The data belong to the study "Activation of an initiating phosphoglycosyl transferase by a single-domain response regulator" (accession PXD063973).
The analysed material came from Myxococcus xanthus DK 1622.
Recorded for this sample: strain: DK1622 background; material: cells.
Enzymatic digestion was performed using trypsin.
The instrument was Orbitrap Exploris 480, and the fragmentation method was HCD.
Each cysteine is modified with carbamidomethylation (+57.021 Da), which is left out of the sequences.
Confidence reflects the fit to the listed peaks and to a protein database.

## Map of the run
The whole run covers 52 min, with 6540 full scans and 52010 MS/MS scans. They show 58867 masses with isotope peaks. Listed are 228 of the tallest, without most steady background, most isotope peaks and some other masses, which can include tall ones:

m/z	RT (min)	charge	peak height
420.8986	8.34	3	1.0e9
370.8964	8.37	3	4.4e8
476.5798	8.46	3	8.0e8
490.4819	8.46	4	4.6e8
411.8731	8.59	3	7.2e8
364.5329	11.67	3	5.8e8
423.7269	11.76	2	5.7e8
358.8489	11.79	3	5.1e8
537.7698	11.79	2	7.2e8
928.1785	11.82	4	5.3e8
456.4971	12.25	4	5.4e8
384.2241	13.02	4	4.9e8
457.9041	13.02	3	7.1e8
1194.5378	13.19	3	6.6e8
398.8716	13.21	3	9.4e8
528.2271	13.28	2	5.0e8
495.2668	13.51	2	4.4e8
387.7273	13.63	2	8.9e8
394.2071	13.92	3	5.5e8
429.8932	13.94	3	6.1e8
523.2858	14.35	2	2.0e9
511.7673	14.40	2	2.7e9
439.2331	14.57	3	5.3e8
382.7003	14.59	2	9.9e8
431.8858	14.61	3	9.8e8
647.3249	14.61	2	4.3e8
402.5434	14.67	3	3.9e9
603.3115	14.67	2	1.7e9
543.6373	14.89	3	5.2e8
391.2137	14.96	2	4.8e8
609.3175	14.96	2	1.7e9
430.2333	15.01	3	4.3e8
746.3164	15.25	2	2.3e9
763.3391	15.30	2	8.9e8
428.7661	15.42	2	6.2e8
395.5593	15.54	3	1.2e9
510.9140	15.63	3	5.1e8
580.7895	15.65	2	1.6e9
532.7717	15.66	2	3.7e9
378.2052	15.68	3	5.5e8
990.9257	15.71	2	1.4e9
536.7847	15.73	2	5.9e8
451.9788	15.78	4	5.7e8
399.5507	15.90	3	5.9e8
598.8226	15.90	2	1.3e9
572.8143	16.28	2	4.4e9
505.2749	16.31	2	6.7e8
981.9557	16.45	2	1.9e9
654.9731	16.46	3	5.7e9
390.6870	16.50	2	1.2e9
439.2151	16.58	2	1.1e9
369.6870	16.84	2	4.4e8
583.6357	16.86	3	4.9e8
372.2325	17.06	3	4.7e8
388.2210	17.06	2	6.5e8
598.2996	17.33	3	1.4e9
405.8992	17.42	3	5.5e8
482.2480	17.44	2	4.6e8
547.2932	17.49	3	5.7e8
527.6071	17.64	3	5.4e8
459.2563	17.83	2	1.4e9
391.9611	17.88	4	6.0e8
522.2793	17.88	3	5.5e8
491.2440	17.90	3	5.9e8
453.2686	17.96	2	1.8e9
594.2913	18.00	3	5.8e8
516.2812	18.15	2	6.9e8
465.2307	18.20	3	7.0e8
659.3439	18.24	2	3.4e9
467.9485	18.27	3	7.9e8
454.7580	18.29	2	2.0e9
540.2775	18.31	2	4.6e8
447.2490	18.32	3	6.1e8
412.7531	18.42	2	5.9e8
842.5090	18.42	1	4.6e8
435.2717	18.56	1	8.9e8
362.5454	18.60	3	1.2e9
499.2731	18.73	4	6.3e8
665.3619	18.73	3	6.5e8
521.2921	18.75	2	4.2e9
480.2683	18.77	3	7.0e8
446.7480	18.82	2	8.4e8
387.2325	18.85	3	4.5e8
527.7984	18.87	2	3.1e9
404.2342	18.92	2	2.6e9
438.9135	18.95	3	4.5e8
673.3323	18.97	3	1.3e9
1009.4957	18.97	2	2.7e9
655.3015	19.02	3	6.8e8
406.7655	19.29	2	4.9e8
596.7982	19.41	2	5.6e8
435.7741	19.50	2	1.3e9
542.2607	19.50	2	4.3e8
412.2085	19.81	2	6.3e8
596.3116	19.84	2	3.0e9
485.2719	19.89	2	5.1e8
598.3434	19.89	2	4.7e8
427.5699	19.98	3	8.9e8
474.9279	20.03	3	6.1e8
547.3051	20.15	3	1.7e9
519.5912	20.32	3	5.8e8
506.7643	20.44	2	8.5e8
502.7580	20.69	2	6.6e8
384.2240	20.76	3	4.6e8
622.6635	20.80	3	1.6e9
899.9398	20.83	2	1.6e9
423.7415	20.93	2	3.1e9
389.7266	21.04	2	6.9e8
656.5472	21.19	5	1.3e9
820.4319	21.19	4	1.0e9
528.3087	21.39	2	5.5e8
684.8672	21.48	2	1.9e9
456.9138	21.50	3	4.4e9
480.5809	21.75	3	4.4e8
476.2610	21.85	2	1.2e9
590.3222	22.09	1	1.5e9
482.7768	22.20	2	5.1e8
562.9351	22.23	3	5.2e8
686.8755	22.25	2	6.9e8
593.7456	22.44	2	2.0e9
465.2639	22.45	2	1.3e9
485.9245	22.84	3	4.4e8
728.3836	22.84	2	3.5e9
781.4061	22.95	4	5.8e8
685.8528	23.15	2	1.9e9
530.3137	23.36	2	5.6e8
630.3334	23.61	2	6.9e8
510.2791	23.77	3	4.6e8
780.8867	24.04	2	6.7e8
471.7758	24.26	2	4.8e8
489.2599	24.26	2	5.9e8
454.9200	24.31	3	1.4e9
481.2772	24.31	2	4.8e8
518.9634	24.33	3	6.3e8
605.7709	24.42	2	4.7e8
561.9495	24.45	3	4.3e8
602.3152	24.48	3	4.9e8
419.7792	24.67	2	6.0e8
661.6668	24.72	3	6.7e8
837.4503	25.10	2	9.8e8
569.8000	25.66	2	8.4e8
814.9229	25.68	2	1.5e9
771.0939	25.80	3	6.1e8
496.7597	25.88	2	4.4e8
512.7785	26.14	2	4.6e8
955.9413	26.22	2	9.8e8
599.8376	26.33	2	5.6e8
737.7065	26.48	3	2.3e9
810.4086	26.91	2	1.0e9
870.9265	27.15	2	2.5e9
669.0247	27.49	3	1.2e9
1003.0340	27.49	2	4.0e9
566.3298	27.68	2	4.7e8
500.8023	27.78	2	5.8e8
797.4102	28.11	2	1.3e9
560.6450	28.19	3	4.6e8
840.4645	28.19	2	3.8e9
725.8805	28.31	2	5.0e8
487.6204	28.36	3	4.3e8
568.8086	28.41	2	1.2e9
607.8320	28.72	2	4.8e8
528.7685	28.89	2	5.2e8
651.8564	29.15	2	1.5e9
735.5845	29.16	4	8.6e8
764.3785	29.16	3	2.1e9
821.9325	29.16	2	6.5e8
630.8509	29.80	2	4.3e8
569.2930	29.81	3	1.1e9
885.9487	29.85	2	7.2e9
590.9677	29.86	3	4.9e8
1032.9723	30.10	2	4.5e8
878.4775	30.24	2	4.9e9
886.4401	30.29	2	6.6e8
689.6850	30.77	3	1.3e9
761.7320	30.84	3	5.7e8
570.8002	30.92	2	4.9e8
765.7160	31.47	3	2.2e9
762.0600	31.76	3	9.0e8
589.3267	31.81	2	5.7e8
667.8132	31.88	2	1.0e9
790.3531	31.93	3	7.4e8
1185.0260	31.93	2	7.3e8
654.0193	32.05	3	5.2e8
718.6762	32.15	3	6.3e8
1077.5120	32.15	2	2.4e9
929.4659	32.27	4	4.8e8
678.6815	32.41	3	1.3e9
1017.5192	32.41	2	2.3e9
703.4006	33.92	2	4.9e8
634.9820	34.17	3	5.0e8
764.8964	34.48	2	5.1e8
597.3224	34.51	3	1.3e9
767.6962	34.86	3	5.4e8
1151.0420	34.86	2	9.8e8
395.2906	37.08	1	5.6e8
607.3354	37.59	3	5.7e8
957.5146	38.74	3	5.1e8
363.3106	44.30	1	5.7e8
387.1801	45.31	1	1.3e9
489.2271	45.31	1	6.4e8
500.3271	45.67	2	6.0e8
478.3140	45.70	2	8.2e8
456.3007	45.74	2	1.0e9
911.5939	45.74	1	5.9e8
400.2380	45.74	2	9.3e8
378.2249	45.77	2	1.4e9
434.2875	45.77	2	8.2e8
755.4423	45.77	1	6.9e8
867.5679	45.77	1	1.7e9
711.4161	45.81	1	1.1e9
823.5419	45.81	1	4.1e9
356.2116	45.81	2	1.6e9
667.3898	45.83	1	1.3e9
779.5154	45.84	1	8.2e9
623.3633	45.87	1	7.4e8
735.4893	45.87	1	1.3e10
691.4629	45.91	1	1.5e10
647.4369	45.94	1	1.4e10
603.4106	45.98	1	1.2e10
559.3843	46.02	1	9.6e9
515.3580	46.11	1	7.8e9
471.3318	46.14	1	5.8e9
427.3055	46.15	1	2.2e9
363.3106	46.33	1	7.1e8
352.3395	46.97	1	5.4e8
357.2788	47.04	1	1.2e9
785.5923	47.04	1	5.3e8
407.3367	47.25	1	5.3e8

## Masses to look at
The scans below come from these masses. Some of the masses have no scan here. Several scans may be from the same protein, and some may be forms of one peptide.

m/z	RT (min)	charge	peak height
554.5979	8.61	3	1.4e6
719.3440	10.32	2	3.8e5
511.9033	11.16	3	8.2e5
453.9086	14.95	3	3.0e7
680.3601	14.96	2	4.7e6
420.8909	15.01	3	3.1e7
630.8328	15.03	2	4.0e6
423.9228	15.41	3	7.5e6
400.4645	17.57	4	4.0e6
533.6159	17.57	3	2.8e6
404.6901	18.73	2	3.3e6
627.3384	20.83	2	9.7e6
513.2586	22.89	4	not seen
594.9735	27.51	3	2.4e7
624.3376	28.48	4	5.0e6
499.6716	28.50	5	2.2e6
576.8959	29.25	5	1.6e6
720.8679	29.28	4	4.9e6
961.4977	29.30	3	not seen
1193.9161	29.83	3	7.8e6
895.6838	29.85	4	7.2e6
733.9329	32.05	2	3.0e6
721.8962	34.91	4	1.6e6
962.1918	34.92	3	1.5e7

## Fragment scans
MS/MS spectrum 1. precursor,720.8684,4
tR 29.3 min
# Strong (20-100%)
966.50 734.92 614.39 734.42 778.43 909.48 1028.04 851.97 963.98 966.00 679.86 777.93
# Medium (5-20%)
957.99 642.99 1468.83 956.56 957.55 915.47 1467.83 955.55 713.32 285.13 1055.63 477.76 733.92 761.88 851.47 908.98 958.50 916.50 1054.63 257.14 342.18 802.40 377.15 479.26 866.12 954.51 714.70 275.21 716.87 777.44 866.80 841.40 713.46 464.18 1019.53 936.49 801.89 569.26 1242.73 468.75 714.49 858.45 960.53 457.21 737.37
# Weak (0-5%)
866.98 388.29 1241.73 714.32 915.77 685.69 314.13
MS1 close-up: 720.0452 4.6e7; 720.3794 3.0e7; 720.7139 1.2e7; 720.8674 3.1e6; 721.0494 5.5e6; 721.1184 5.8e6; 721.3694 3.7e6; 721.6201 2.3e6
Matches:
#1 HFEEGLKLPNLEDPATEPLRDFGQK (0.90)
From: DUF2169 domain-containing protein (MXAN_7132, Q1CWH8)
Fragment assignments:
- 963.98: y_17(2+)
- 679.86: y_12(2+)
- 642.99: y_17(3+)
- 915.47: y_16(2+)
- 713.32: b_6
- 285.13: b_2
- 477.76: b_8(2+)
- 761.88: b_13(2+)
- 257.14: a_2
- 802.40: y_14(2+) isotope
- 479.26: y_4
- 866.12: y_23(3+)
- 954.51: b_8
- 936.49: b_8-H2O
- 801.89: y_14(2+)
- 569.26: internal-PNLED
- 468.75: b_8-H2O(2+)
- 858.45: y_15(2+)
- 960.53: y_8
- 737.37: y_13(2+)
Apparently also in the isolation window: NLNDFSPESVVNQVPELKK [z=3] - y_2 275.21, b_3 342.18, y_3 388.29, b_4 457.21, y_5 614.39, y_6 713.46, y_9 1054.63

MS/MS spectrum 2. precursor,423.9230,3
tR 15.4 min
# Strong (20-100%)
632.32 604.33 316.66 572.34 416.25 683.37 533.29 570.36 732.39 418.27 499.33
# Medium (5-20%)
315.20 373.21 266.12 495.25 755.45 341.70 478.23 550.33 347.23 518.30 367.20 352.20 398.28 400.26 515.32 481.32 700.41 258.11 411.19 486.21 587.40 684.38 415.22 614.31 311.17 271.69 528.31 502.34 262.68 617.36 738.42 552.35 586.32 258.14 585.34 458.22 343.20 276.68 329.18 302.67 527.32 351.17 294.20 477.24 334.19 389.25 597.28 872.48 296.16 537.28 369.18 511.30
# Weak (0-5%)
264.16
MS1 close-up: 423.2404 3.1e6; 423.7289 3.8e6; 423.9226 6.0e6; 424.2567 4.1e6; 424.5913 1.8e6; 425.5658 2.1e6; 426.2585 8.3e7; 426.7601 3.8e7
Matches:
#1 GLKVTAQGVTAPK (0.99)
From: DUF2169 domain-containing protein (MXAN_7132, Q1CWH8)
Fragment assignments:
- 572.34: y_6
- 416.25: y_4
- 683.37: y_7-NH3
- 570.36: b_6
- 499.33: b_5
- 315.20: y_3
- 755.45: b_8
- 341.70: y_7-H2O(2+)
- 550.33: y_11(2+)
- 398.28: b_4
- 400.26: internal-KVTA
- 515.32: y_5
- 481.32: b_5-H2O
- 700.41: y_7
- 738.42: b_8-NH3
- 552.35: b_6-H2O
- 258.14: internal-GVT
- 276.68: b_6-H2O(2+)
- 329.18: internal-GVTA
- 872.48: y_9

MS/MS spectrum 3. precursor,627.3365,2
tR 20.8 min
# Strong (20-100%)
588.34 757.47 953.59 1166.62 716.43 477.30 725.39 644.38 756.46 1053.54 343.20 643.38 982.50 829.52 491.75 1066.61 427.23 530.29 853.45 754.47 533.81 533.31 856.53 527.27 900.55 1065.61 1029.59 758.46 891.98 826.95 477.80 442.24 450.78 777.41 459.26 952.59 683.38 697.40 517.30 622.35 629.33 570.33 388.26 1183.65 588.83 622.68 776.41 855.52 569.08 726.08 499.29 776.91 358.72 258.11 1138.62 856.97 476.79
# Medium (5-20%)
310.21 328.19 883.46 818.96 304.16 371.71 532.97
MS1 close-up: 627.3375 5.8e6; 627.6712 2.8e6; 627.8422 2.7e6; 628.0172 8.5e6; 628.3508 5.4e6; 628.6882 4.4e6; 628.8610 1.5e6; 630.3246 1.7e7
Matches:
#1 GDEPVIIAGASPK (0.90)
From: DUF2169 domain-containing protein (MXAN_7132, Q1CWH8)
Fragment assignments:
- 756.46: y_8
- 643.38: y_7
- 530.29: y_6
- 777.41: b_8-H2O
- 459.26: y_5
- 952.59: y_10
- 476.79: y_10(2+)
Apparently also in the isolation window: VADRPSVQEALKAEGLAK [z=3] - y_4 388.26, b_4 442.24, y_5 517.30, y_6 588.34, y_7 716.43, b_7 725.39, y_8 829.52, b_8 853.45, y_9 900.55, b_9 982.50, y_10 1029.59, b_10 1053.54, b_11 1166.62

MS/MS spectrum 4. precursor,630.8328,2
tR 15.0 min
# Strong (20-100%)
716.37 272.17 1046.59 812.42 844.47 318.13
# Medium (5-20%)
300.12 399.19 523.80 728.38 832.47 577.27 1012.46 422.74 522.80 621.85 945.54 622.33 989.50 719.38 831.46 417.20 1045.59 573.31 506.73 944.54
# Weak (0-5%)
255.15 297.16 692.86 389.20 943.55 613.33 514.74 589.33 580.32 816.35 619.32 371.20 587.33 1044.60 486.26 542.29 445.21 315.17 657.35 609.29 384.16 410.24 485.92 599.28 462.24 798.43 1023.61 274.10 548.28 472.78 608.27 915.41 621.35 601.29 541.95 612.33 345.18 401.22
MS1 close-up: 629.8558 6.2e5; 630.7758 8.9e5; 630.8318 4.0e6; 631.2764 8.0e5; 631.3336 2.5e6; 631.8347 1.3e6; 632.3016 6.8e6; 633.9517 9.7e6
Matches:
#1 TDTVKPAFEPR (0.99)
From: DUF2169 domain-containing protein (MXAN_7132, Q1CWH8)
Fragment assignments:
- 716.37: y_6
- 272.17: y_2
- 844.47: y_7
- 318.13: b_3
- 300.12: b_3-H2O
- 399.19: b_4-H2O
- 422.74: y_7(2+)
- 522.80: y_9(2+)
- 989.50: b_9
- 417.20: b_4
- 255.15: y_2-NH3
- 389.20: a_4
- 943.55: y_8
- 580.32: y_10(2+)
- 619.32: y_5
- 1044.60: y_9
- 445.21: internal-PAFE
- 548.28: y_4
- 401.22: y_3

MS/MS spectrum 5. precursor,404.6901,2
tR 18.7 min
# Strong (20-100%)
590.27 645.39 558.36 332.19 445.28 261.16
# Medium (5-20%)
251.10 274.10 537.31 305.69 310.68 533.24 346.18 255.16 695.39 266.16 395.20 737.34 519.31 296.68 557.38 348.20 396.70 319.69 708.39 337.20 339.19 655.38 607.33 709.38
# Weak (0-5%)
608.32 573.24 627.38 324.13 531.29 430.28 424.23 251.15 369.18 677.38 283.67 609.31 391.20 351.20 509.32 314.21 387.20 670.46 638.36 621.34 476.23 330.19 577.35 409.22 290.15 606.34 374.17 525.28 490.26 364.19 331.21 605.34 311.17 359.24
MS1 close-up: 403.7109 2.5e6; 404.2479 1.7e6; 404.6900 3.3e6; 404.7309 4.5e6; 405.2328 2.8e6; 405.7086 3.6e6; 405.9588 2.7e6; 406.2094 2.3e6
Matches:
#1 AFGGWDR (0.98)
From: DUF2169 domain-containing protein (MXAN_7132, Q1CWH8)
Fragment assignments:
- 590.27: y_5
- 533.24: y_4
- 737.34: y_6
- 573.24: y_5-NH3
- 369.18: y_6(2+)
- 476.23: y_3
- 290.15: y_2
Apparently also in the isolation window: YSLLAGGK [z=2] - b_2 251.10, y_3 261.16, y_4 332.19, b_3 364.19, y_5 445.28, y_6 558.36, y_7 645.39

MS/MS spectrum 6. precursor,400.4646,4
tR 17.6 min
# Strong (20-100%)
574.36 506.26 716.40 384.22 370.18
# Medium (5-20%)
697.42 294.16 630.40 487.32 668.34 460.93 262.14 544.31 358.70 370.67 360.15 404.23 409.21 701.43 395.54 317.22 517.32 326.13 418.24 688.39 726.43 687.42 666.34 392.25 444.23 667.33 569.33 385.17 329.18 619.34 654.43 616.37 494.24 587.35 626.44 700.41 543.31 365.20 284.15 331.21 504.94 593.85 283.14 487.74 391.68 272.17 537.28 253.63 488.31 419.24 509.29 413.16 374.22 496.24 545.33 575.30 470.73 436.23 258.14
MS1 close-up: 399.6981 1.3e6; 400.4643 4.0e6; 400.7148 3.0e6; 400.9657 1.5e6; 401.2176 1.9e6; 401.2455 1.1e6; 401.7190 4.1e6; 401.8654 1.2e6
Matches:
#1 SMGHVAATKPLPFDK (0.99)
From: DUF2169 domain-containing protein (MXAN_7132, Q1CWH8)
Fragment assignments:
- 506.26: y_4
- 716.40: y_6
- 294.16: internal-GHV
- 460.93: y_13(3+)
- 262.14: y_2
- 544.31: y_10(2+)
- 358.70: y_6(2+)
- 360.15: internal-PFD
- 409.21: y_3
- 326.13: internal-MGH
- 619.34: y_5
- 365.20: b_11(3+)
- 593.85: y_11(2+)
- 253.63: y_4(2+)
- 413.16: b_4

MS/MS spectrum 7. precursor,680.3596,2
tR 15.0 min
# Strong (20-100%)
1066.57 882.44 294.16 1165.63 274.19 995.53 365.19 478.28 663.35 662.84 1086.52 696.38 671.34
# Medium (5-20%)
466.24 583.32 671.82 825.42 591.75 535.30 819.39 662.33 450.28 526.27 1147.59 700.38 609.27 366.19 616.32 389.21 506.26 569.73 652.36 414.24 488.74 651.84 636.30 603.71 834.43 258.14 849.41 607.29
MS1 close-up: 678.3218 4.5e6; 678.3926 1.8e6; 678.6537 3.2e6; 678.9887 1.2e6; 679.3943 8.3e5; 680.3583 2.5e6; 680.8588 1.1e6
Matches:
#1 GHVALGEGLHDVR (0.99)
From: DUF2169 domain-containing protein (MXAN_7132, Q1CWH8)
Fragment assignments:
- 1066.57: y_10
- 882.44: y_8
- 294.16: b_3
- 1165.63: y_11
- 274.19: y_2
- 995.53: y_9
- 365.19: b_4
- 478.28: b_5
- 1086.52: b_11
- 696.38: y_6
- 583.32: y_11(2+)
- 825.42: y_7
- 535.30: b_6
- 450.28: a_5
- 526.27: y_4
- 389.21: y_3
- 651.84: y_12(2+)

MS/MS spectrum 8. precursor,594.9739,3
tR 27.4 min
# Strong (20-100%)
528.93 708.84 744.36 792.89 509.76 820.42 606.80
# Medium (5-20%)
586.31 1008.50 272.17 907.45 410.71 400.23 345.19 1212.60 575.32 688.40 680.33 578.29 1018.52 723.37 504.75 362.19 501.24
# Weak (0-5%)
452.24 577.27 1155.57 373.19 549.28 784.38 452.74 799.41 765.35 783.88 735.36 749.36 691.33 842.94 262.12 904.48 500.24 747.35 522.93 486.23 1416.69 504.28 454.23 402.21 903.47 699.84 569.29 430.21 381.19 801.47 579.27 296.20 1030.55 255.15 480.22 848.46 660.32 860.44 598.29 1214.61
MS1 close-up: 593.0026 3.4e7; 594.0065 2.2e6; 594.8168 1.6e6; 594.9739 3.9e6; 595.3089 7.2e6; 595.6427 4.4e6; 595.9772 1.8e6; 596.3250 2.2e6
Matches:
#1 VVPAGFGFTSPHWQPR (0.99)
From: DUF2169 domain-containing protein (MXAN_7132, Q1CWH8)
Fragment assignments:
- 528.93: y_14(3+)
- 708.84: y_12(2+)
- 744.36: y_13(2+)
- 792.89: y_14(2+)
- 820.42: y_6
- 606.80: y_10(2+)
- 586.31: y_4
- 1008.50: y_8
- 272.17: y_2
- 907.45: y_7
- 410.71: y_6(2+)
- 400.23: y_3
- 1212.60: y_10
- 680.33: y_11(2+)
- 578.29: y_9(2+)
- 723.37: y_5
- 504.75: y_8(2+)
- 362.19: y_5(2+)
- 577.27: internal-PAGFGF
- 1155.57: y_9
- 373.19: internal-PAGF
- 784.38: y_14-NH3(2+)
- 783.88: y_14-H2O(2+)
- 735.36: y_13-H2O(2+)
- 262.12: internal-GFG
- 1416.69: y_12
- 454.23: y_7(2+)
- 699.84: y_12-H2O(2+)
- 569.29: y_4-NH3
- 430.21: internal-PAGFG
- 296.20: b_3
- 255.15: y_2-NH3

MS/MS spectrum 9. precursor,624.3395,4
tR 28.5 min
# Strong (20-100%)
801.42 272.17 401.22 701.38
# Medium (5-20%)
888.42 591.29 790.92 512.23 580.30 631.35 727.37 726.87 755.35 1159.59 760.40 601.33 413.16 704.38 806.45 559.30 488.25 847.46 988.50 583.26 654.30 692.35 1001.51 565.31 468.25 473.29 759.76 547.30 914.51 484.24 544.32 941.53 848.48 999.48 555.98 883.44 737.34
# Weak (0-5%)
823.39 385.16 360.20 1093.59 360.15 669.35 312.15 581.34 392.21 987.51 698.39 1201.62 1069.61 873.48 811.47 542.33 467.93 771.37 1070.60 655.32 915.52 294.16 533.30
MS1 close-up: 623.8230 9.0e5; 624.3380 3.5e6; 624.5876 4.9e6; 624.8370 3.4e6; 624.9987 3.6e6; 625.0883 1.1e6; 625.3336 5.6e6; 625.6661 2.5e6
Relative to scan 6, the neutral mass is about 895.50 Da heavier. The peaks in common include that scan's b_4. Shifted by that mass, divided by the ion's charge: scan 6's y_4(2+) to 701.38 (y_11(2+) here), y_6(2+) to 806.45 (y_13(2+) here).
Matches:
#1 SMGHVAATKPLPFDKIPLTWER (0.99)
From: DUF2169 domain-containing protein (MXAN_7132, Q1CWH8)
Fragment assignments:
- 801.42: y_6
- 401.22: y_6(2+)
- 701.38: y_11(2+)
- 591.29: y_4
- 790.92: b_15(2+)
- 512.23: b_5
- 727.37: b_14(2+) isotope
- 726.87: b_14(2+)
- 755.35: b_8
- 413.16: b_4
- 704.38: y_5
- 806.45: y_13(2+)
- 488.25: internal-PFDK
- 847.46: b_16(2+)
- 654.30: b_7
- 565.31: b_16(3+)
- 547.30: b_11(2+)
- 914.51: y_7
- 883.44: b_9
- 737.34: b_8-H2O
- 385.16: a_4
- 1093.59: b_11
- 669.35: b_13(2+)
- 392.21: y_6-H2O(2+)
- 698.39: internal-PLPFDK
- 467.93: y_11(3+)
- 294.16: internal-GHV
Apparently also in the isolation window: QEVNTAQLDLESALANR [z=3] - y_3 360.20, y_4 473.29, y_5 544.32, y_6 631.35, y_7 760.40, y_8 873.48, b_9 999.48

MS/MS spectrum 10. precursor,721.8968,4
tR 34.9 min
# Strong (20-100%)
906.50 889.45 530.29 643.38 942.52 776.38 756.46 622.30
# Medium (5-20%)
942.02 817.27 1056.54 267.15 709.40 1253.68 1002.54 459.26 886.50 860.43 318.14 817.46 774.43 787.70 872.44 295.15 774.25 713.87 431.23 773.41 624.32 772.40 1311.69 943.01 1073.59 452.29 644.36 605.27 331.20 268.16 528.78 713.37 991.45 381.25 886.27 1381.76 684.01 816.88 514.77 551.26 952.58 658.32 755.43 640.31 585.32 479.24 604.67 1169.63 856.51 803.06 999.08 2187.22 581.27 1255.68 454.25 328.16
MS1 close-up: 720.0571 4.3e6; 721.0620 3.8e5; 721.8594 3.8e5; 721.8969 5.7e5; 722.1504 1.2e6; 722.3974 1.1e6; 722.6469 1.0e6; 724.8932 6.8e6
Compared with scan 3, this peptide measures about 1630.90 Da heavier. The peaks in common include scan 3's y_5, y_6, y_7, y_8 and y_10.
Matches:
#1 FFNAAAPGLIAPGYLKGDEPVIIAGASPK (0.99)
From: DUF2169 domain-containing protein (MXAN_7132, Q1CWH8)
Fragment assignments:
- 906.50: y_18(2+)
- 889.45: b_9
- 530.29: y_6
- 643.38: y_7
- 942.52: y_19(2+) isotope
- 776.38: b_8
- 756.46: y_8
- 622.30: b_6
- 942.02: y_19(2+)
- 1056.54: b_11-NH3
- 267.15: a_2
- 1253.68: y_13
- 1002.54: b_10
- 459.26: y_5
- 318.14: internal-PGY
- 872.44: b_9-NH3
- 295.15: b_2
- 1073.59: b_11
- 452.29: internal-PGLIA
- 605.27: b_6-NH3
- 331.20: y_3
- 268.16: internal-PGL
- 381.25: internal-PGLI
- 1381.76: y_14
- 551.26: b_5
- 952.58: y_10
- 604.67: y_18(3+)
- 1169.63: b_23-NH3(2+)
- 328.16: internal-NAAA

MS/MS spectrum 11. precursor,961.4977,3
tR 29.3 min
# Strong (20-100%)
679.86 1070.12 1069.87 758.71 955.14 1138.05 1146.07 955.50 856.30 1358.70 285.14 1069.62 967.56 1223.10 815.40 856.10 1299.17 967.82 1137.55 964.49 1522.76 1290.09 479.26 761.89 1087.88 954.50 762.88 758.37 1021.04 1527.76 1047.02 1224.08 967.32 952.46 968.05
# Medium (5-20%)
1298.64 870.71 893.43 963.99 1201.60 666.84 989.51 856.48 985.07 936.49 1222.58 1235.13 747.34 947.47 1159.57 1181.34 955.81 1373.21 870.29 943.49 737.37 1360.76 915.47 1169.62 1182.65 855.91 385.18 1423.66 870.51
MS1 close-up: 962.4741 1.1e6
Matches:
#1 HFEEGLKLPNLEDPATEPLRDFGQK with an M+2 precursor (0.80)
#2 something unlisted (0.20)
From: DUF2169 domain-containing protein (MXAN_7132, Q1CWH8), if the peptide is right
Fragment assignments:
- 679.86: y_12(2+)
- 955.14: precursor-NH3(3+)
- 955.50: b_8 isotope
- 1358.70: y_12
- 285.14: b_2
- 964.49: y_17(2+) isotope
- 1522.76: b_13
- 479.26: y_4
- 761.89: b_13(2+)
- 954.50: b_8
- 952.46: b_17-NH3(2+)
- 963.99: y_17(2+)
- 1201.60: b_21(2+)
- 936.49: b_8-H2O
- 943.49: y_8-NH3
- 737.37: y_13(2+)
- 915.47: y_16(2+)
- 1169.62: y_21(2+)

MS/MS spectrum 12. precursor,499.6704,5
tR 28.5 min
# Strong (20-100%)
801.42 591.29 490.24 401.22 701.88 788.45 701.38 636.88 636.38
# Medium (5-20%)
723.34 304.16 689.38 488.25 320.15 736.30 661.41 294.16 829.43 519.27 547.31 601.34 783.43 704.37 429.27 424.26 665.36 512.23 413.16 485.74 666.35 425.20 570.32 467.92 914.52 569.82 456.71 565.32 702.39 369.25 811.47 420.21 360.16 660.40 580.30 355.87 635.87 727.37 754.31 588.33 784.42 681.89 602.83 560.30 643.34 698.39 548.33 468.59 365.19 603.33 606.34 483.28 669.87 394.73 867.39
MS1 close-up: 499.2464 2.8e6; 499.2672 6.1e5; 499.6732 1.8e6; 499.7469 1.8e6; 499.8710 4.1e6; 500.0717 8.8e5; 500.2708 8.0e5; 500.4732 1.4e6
Same neutral mass as scan 9, at another charge and at about the same time. The peaks in common include scan 9's b_5, y_4, y_5, y_6, y_6(2+), y_7, y_11(2+) and y_11(3+).
Matches:
#1 SMGHVAATKPLPFDKIPLTWER (0.90)
From: DUF2169 domain-containing protein (MXAN_7132, Q1CWH8)
Fragment assignments:
- 801.42: y_6
- 591.29: y_4
- 490.24: y_3
- 401.22: y_6(2+)
- 701.88: y_11(2+) isotope
- 701.38: y_11(2+)
- 304.16: y_2
- 488.25: internal-PFDK
- 294.16: internal-GHV
- 601.34: internal-PFDKI
- 704.37: y_5
- 512.23: b_5
- 413.16: b_4
- 425.20: internal-MGHV
- 570.32: y_9-H2O(2+)
- 467.92: y_11(3+)
- 914.52: y_7
- 360.16: internal-PFD
- 698.39: internal-PLPFDK
- 365.19: b_11(3+)

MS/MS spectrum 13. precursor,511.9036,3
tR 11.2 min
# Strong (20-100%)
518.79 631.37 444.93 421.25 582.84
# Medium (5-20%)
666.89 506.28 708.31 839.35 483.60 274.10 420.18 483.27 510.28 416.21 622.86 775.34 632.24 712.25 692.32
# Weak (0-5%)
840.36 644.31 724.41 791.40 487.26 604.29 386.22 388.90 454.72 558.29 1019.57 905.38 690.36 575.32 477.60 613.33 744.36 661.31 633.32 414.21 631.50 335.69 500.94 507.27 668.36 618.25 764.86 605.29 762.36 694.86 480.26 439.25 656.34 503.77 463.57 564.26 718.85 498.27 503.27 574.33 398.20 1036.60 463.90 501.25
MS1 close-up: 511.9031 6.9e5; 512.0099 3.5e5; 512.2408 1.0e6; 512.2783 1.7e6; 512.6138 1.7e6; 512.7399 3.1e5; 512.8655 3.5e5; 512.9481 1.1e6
Matches:
#1 RGFGGEGEDAAAPGDK (0.90)
From: Sec-independent protein translocase protein TatA (tatA, Q1D854)
Fragment assignments:
- 487.26: y_5
- 604.29: b_6
- 558.29: y_6
- 905.38: b_9
- 744.36: y_8
- 661.31: b_7

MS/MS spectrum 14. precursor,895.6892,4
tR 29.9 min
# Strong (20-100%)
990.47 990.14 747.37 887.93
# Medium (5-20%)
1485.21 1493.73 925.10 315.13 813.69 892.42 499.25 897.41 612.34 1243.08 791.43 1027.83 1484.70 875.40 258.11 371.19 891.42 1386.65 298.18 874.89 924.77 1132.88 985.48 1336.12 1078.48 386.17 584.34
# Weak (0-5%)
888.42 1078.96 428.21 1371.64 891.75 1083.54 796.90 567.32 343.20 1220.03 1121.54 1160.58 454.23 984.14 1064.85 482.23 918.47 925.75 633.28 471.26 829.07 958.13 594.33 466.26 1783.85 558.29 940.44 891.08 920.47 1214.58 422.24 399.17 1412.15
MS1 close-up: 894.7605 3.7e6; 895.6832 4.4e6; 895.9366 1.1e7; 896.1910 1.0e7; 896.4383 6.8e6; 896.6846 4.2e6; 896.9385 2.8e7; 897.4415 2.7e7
Matches:
#1 LAGEQLPVTWGGESWGKPGESSDKYEPESAFIK (0.90)
From: DUF2169 domain-containing protein (MXAN_7132, Q1CWH8)
Fragment assignments:
- 990.47: y_27(3+) isotope
- 990.14: y_27(3+)
- 1485.21: y_27(2+) isotope
- 925.10: y_25(3+) isotope
- 315.13: internal-GEQ
- 892.42: y_16(2+)
- 499.25: b_5
- 612.34: b_6
- 1243.08: y_23(2+)
- 791.43: y_7
- 1027.83: y_28(3+)
- 1484.70: y_27(2+)
- 258.11: internal-AGE
- 371.19: b_4
- 891.42: y_24(3+) isotope
- 1386.65: y_25(2+)
- 298.18: internal-PVT
- 924.77: y_25(3+)
- 1336.12: y_24(2+)
- 386.17: internal-AGEQ
- 584.34: a_6
- 428.21: internal-GEQL
- 1083.54: y_9
- 343.20: a_4
- 1121.54: y_20(2+)
- 482.23: b_5-NH3
- 471.26: a_5
- 594.33: b_6-H2O
- 1783.85: y_16
- 891.08: y_24(3+)
- 920.47: y_8
- 1214.58: y_22(2+)

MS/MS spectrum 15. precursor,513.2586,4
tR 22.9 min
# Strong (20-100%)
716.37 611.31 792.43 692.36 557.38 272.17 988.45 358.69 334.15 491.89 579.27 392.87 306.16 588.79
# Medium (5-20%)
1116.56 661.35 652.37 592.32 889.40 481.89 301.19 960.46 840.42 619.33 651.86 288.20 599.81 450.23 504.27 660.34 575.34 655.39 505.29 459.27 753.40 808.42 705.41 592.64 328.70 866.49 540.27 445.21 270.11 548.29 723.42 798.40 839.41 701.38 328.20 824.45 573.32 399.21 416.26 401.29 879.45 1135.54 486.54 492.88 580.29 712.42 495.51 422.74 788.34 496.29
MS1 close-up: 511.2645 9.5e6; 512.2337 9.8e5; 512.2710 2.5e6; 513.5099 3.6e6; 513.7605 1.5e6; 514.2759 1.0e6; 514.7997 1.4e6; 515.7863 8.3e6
Against scan 4, the neutral mass is about 789.35 Da heavier. Shared peaks include that scan's y_2, y_4, y_5, y_6 and y_7(2+).
Matches:
#1 AFGGWDRTDTVKPAFEPR (0.90)
From: DUF2169 domain-containing protein (MXAN_7132, Q1CWH8)
Fragment assignments:
- 716.37: y_6
- 611.31: y_16(3+)
- 272.17: y_2
- 358.69: y_6(2+)
- 619.33: y_5
- 660.34: y_17(3+)
- 445.21: internal-PAFE
- 548.29: y_4
- 422.74: y_7(2+)

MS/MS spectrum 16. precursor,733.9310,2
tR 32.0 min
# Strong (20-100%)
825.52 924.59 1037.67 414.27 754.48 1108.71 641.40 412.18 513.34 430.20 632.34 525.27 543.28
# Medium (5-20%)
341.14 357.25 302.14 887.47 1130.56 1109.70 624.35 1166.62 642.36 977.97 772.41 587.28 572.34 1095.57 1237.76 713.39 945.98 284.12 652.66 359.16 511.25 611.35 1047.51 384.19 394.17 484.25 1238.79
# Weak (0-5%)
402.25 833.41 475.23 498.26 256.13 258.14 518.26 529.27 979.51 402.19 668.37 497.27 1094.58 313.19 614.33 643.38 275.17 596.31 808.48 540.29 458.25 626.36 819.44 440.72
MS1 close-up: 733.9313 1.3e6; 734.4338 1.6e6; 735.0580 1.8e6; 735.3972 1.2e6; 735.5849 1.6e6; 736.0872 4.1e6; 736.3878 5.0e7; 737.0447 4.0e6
Matches:
#1 GATEALVALQVGPLK (0.99)
From: DUF2169 domain-containing protein (MXAN_7132, Q1CWH8)
Fragment assignments:
- 825.52: y_8
- 924.59: y_9
- 1037.67: y_10
- 414.27: y_4
- 754.48: y_7
- 1108.71: y_11
- 641.40: y_6
- 412.18: b_5-H2O
- 513.34: y_5
- 430.20: b_5
- 525.27: b_6-H2O
- 543.28: b_6
- 341.14: b_4-H2O
- 357.25: y_3
- 302.14: internal-ATE
- 642.36: b_7
- 1237.76: y_12
- 713.39: b_8
- 284.12: internal-ATE-H2O
- 359.16: b_4
- 313.19: internal-ALQ

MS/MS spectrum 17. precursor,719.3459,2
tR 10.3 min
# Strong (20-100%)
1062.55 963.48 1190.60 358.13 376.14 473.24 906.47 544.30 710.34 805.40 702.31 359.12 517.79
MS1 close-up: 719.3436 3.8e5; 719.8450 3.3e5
Matches:
#1 KGSGTLSSSTGVQND (0.90)
From: Sec-independent protein translocase protein TatA (tatA, Q1D854)
Fragment assignments:
- 1062.55: b_12
- 963.48: b_11
- 1190.60: b_13
- 358.13: y_3-H2O
- 376.14: y_3
- 473.24: b_11-H2O(2+)
- 906.47: b_10
- 544.30: b_6
- 710.34: precursor-H2O(2+)
- 805.40: b_9
- 702.31: y_7-H2O
- 359.12: y_3-NH3

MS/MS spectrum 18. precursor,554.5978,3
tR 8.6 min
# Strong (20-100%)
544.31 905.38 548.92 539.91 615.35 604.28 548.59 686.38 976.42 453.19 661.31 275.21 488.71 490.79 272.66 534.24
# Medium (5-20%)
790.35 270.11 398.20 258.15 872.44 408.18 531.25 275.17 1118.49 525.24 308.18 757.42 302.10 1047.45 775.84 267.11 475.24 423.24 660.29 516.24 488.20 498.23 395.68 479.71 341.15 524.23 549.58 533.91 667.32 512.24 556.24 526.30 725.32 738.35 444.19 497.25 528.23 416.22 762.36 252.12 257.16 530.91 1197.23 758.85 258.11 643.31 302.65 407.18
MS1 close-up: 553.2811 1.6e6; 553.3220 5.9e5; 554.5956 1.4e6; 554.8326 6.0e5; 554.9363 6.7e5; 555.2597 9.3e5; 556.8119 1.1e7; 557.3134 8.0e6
Relative to scan 13, the neutral mass is about 128.08 Da heavier. Recurring here: that scan's b_6, b_7 and b_9. Moved by the same mass: that scan's y_5 to 615.35 (y_6 here), y_6 to 686.38 (y_7 here), y_8 to 872.44 (y_9 here).
Matches:
#1 RGFGGEGEDAAAPGDKK (0.90)
From: Sec-independent protein translocase protein TatA (tatA, Q1D854)
Fragment assignments:
- 544.31: y_5
- 905.38: b_9
- 615.35: y_6
- 604.28: b_6
- 686.38: y_7
- 976.42: b_10
- 453.19: b_9(2+)
- 661.31: b_7
- 275.21: y_2
- 488.71: b_10(2+)
- 272.66: y_5(2+)
- 790.35: b_8
- 270.11: internal-PGD
- 398.20: internal-PGDK
- 872.44: y_9
- 1118.49: b_12
- 308.18: y_6(2+)
- 757.42: y_8
- 302.10: internal-GED
- 1047.45: b_11
- 475.24: b_5
- 395.68: b_8(2+)
- 479.71: b_10-H2O(2+)
- 341.15: internal-APGD
- 524.23: b_11(2+)
- 526.30: y_5-H2O
- 444.19: b_9-H2O(2+)
- 302.65: b_6(2+)

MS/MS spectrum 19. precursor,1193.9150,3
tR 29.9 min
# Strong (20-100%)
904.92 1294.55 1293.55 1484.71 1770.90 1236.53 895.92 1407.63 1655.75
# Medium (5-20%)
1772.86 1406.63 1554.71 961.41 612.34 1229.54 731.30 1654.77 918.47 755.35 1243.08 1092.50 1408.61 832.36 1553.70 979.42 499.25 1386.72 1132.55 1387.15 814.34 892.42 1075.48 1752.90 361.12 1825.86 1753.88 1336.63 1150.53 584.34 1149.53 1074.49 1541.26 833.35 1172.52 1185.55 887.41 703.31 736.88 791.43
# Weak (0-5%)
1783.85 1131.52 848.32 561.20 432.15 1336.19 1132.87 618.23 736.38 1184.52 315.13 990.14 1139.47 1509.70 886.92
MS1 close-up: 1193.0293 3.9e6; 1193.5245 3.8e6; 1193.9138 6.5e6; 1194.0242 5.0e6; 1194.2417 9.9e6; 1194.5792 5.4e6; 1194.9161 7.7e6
Same neutral mass as scan 14, at another charge and at about the same time. Shared peaks include that scan's b_5, b_6, y_7, y_16, y_16(2+), y_23(2+) and y_27(2+).
Matches:
#1 LAGEQLPVTWGGESWGKPGESSDKYEPESAFIK (0.60)
#2 something unlisted (0.40)
From: DUF2169 domain-containing protein (MXAN_7132, Q1CWH8), if the peptide is right
Fragment assignments:
- 1484.71: y_27(2+)
- 612.34: b_6
- 1243.08: y_23(2+)
- 499.25: b_5
- 892.42: y_16(2+)
- 584.34: a_6
- 1541.26: y_28(2+)
- 791.43: y_7
- 1783.85: y_16
Apparently also in the isolation window: ACEAEGLTFIGPPASAMDSM[Oxidation]GEK [z=2] - b_3 361.12, b_4 432.15, b_5 561.20, b_7 731.30, b_9 979.42, b_10 1092.50, y_11 1139.47, b_11 1149.53, y_12 1236.53, y_13 1293.55, y_14 1406.63, y_15 1553.70

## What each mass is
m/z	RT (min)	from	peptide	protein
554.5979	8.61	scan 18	RGFGGEGEDAAAPGDKK	tatA
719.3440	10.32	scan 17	KGSGTLSSSTGVQND	tatA
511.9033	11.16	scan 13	RGFGGEGEDAAAPGDK	tatA
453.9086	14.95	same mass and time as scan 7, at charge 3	GHVALGEGLHDVR	DUF2169 domain-containing protein (Q1CWH8)
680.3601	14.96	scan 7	GHVALGEGLHDVR	DUF2169 domain-containing protein (Q1CWH8)
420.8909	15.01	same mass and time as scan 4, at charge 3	TDTVKPAFEPR	DUF2169 domain-containing protein (Q1CWH8)
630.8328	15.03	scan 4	TDTVKPAFEPR	DUF2169 domain-containing protein (Q1CWH8)
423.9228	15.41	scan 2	GLKVTAQGVTAPK	DUF2169 domain-containing protein (Q1CWH8)
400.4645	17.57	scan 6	SMGHVAATKPLPFDK	DUF2169 domain-containing protein (Q1CWH8)
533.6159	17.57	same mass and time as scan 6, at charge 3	SMGHVAATKPLPFDK	DUF2169 domain-containing protein (Q1CWH8)
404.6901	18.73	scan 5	AFGGWDR	DUF2169 domain-containing protein (Q1CWH8)
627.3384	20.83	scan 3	GDEPVIIAGASPK	DUF2169 domain-containing protein (Q1CWH8)
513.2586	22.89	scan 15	AFGGWDRTDTVKPAFEPR	DUF2169 domain-containing protein (Q1CWH8)
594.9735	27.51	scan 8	VVPAGFGFTSPHWQPR	DUF2169 domain-containing protein (Q1CWH8)
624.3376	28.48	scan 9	SMGHVAATKPLPFDKIPLTWER	DUF2169 domain-containing protein (Q1CWH8)
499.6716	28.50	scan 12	SMGHVAATKPLPFDKIPLTWER	DUF2169 domain-containing protein (Q1CWH8)
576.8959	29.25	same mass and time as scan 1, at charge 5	HFEEGLKLPNLEDPATEPLRDFGQK	DUF2169 domain-containing protein (Q1CWH8)
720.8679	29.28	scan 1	HFEEGLKLPNLEDPATEPLRDFGQK	DUF2169 domain-containing protein (Q1CWH8)
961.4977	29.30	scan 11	HFEEGLKLPNLEDPATEPLRDFGQK with an M+2 precursor (uncertain)	DUF2169 domain-containing protein (Q1CWH8), if the peptide is right
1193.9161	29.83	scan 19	LAGEQLPVTWGGESWGKPGESSDKYEPESAFIK (uncertain)	DUF2169 domain-containing protein (Q1CWH8), if the peptide is right
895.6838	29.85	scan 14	LAGEQLPVTWGGESWGKPGESSDKYEPESAFIK	DUF2169 domain-containing protein (Q1CWH8)
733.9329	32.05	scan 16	GATEALVALQVGPLK	DUF2169 domain-containing protein (Q1CWH8)
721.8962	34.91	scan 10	FFNAAAPGLIAPGYLKGDEPVIIAGASPK	DUF2169 domain-containing protein (Q1CWH8)
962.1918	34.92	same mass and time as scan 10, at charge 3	FFNAAAPGLIAPGYLKGDEPVIIAGASPK	DUF2169 domain-containing protein (Q1CWH8)

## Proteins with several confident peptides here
- Scans 1, 2, 3, 4, 5, 6, 7, 8, 9, 10, 12, 14, 15 and 16: 13 peptides of DUF2169 domain-containing protein (MXAN_7132, Q1CWH8). These scans cover residues 56-88, 105-119, 133-172, 185-225, 252-280 and 329-354 of its 356 residues. Scans 11 and 19 may belong here too.
- Scans 13, 17 and 18: 3 peptides of Sec-independent protein translocase protein TatA (tatA, Q1D854). These scans cover residues 51-81 of its 92 residues.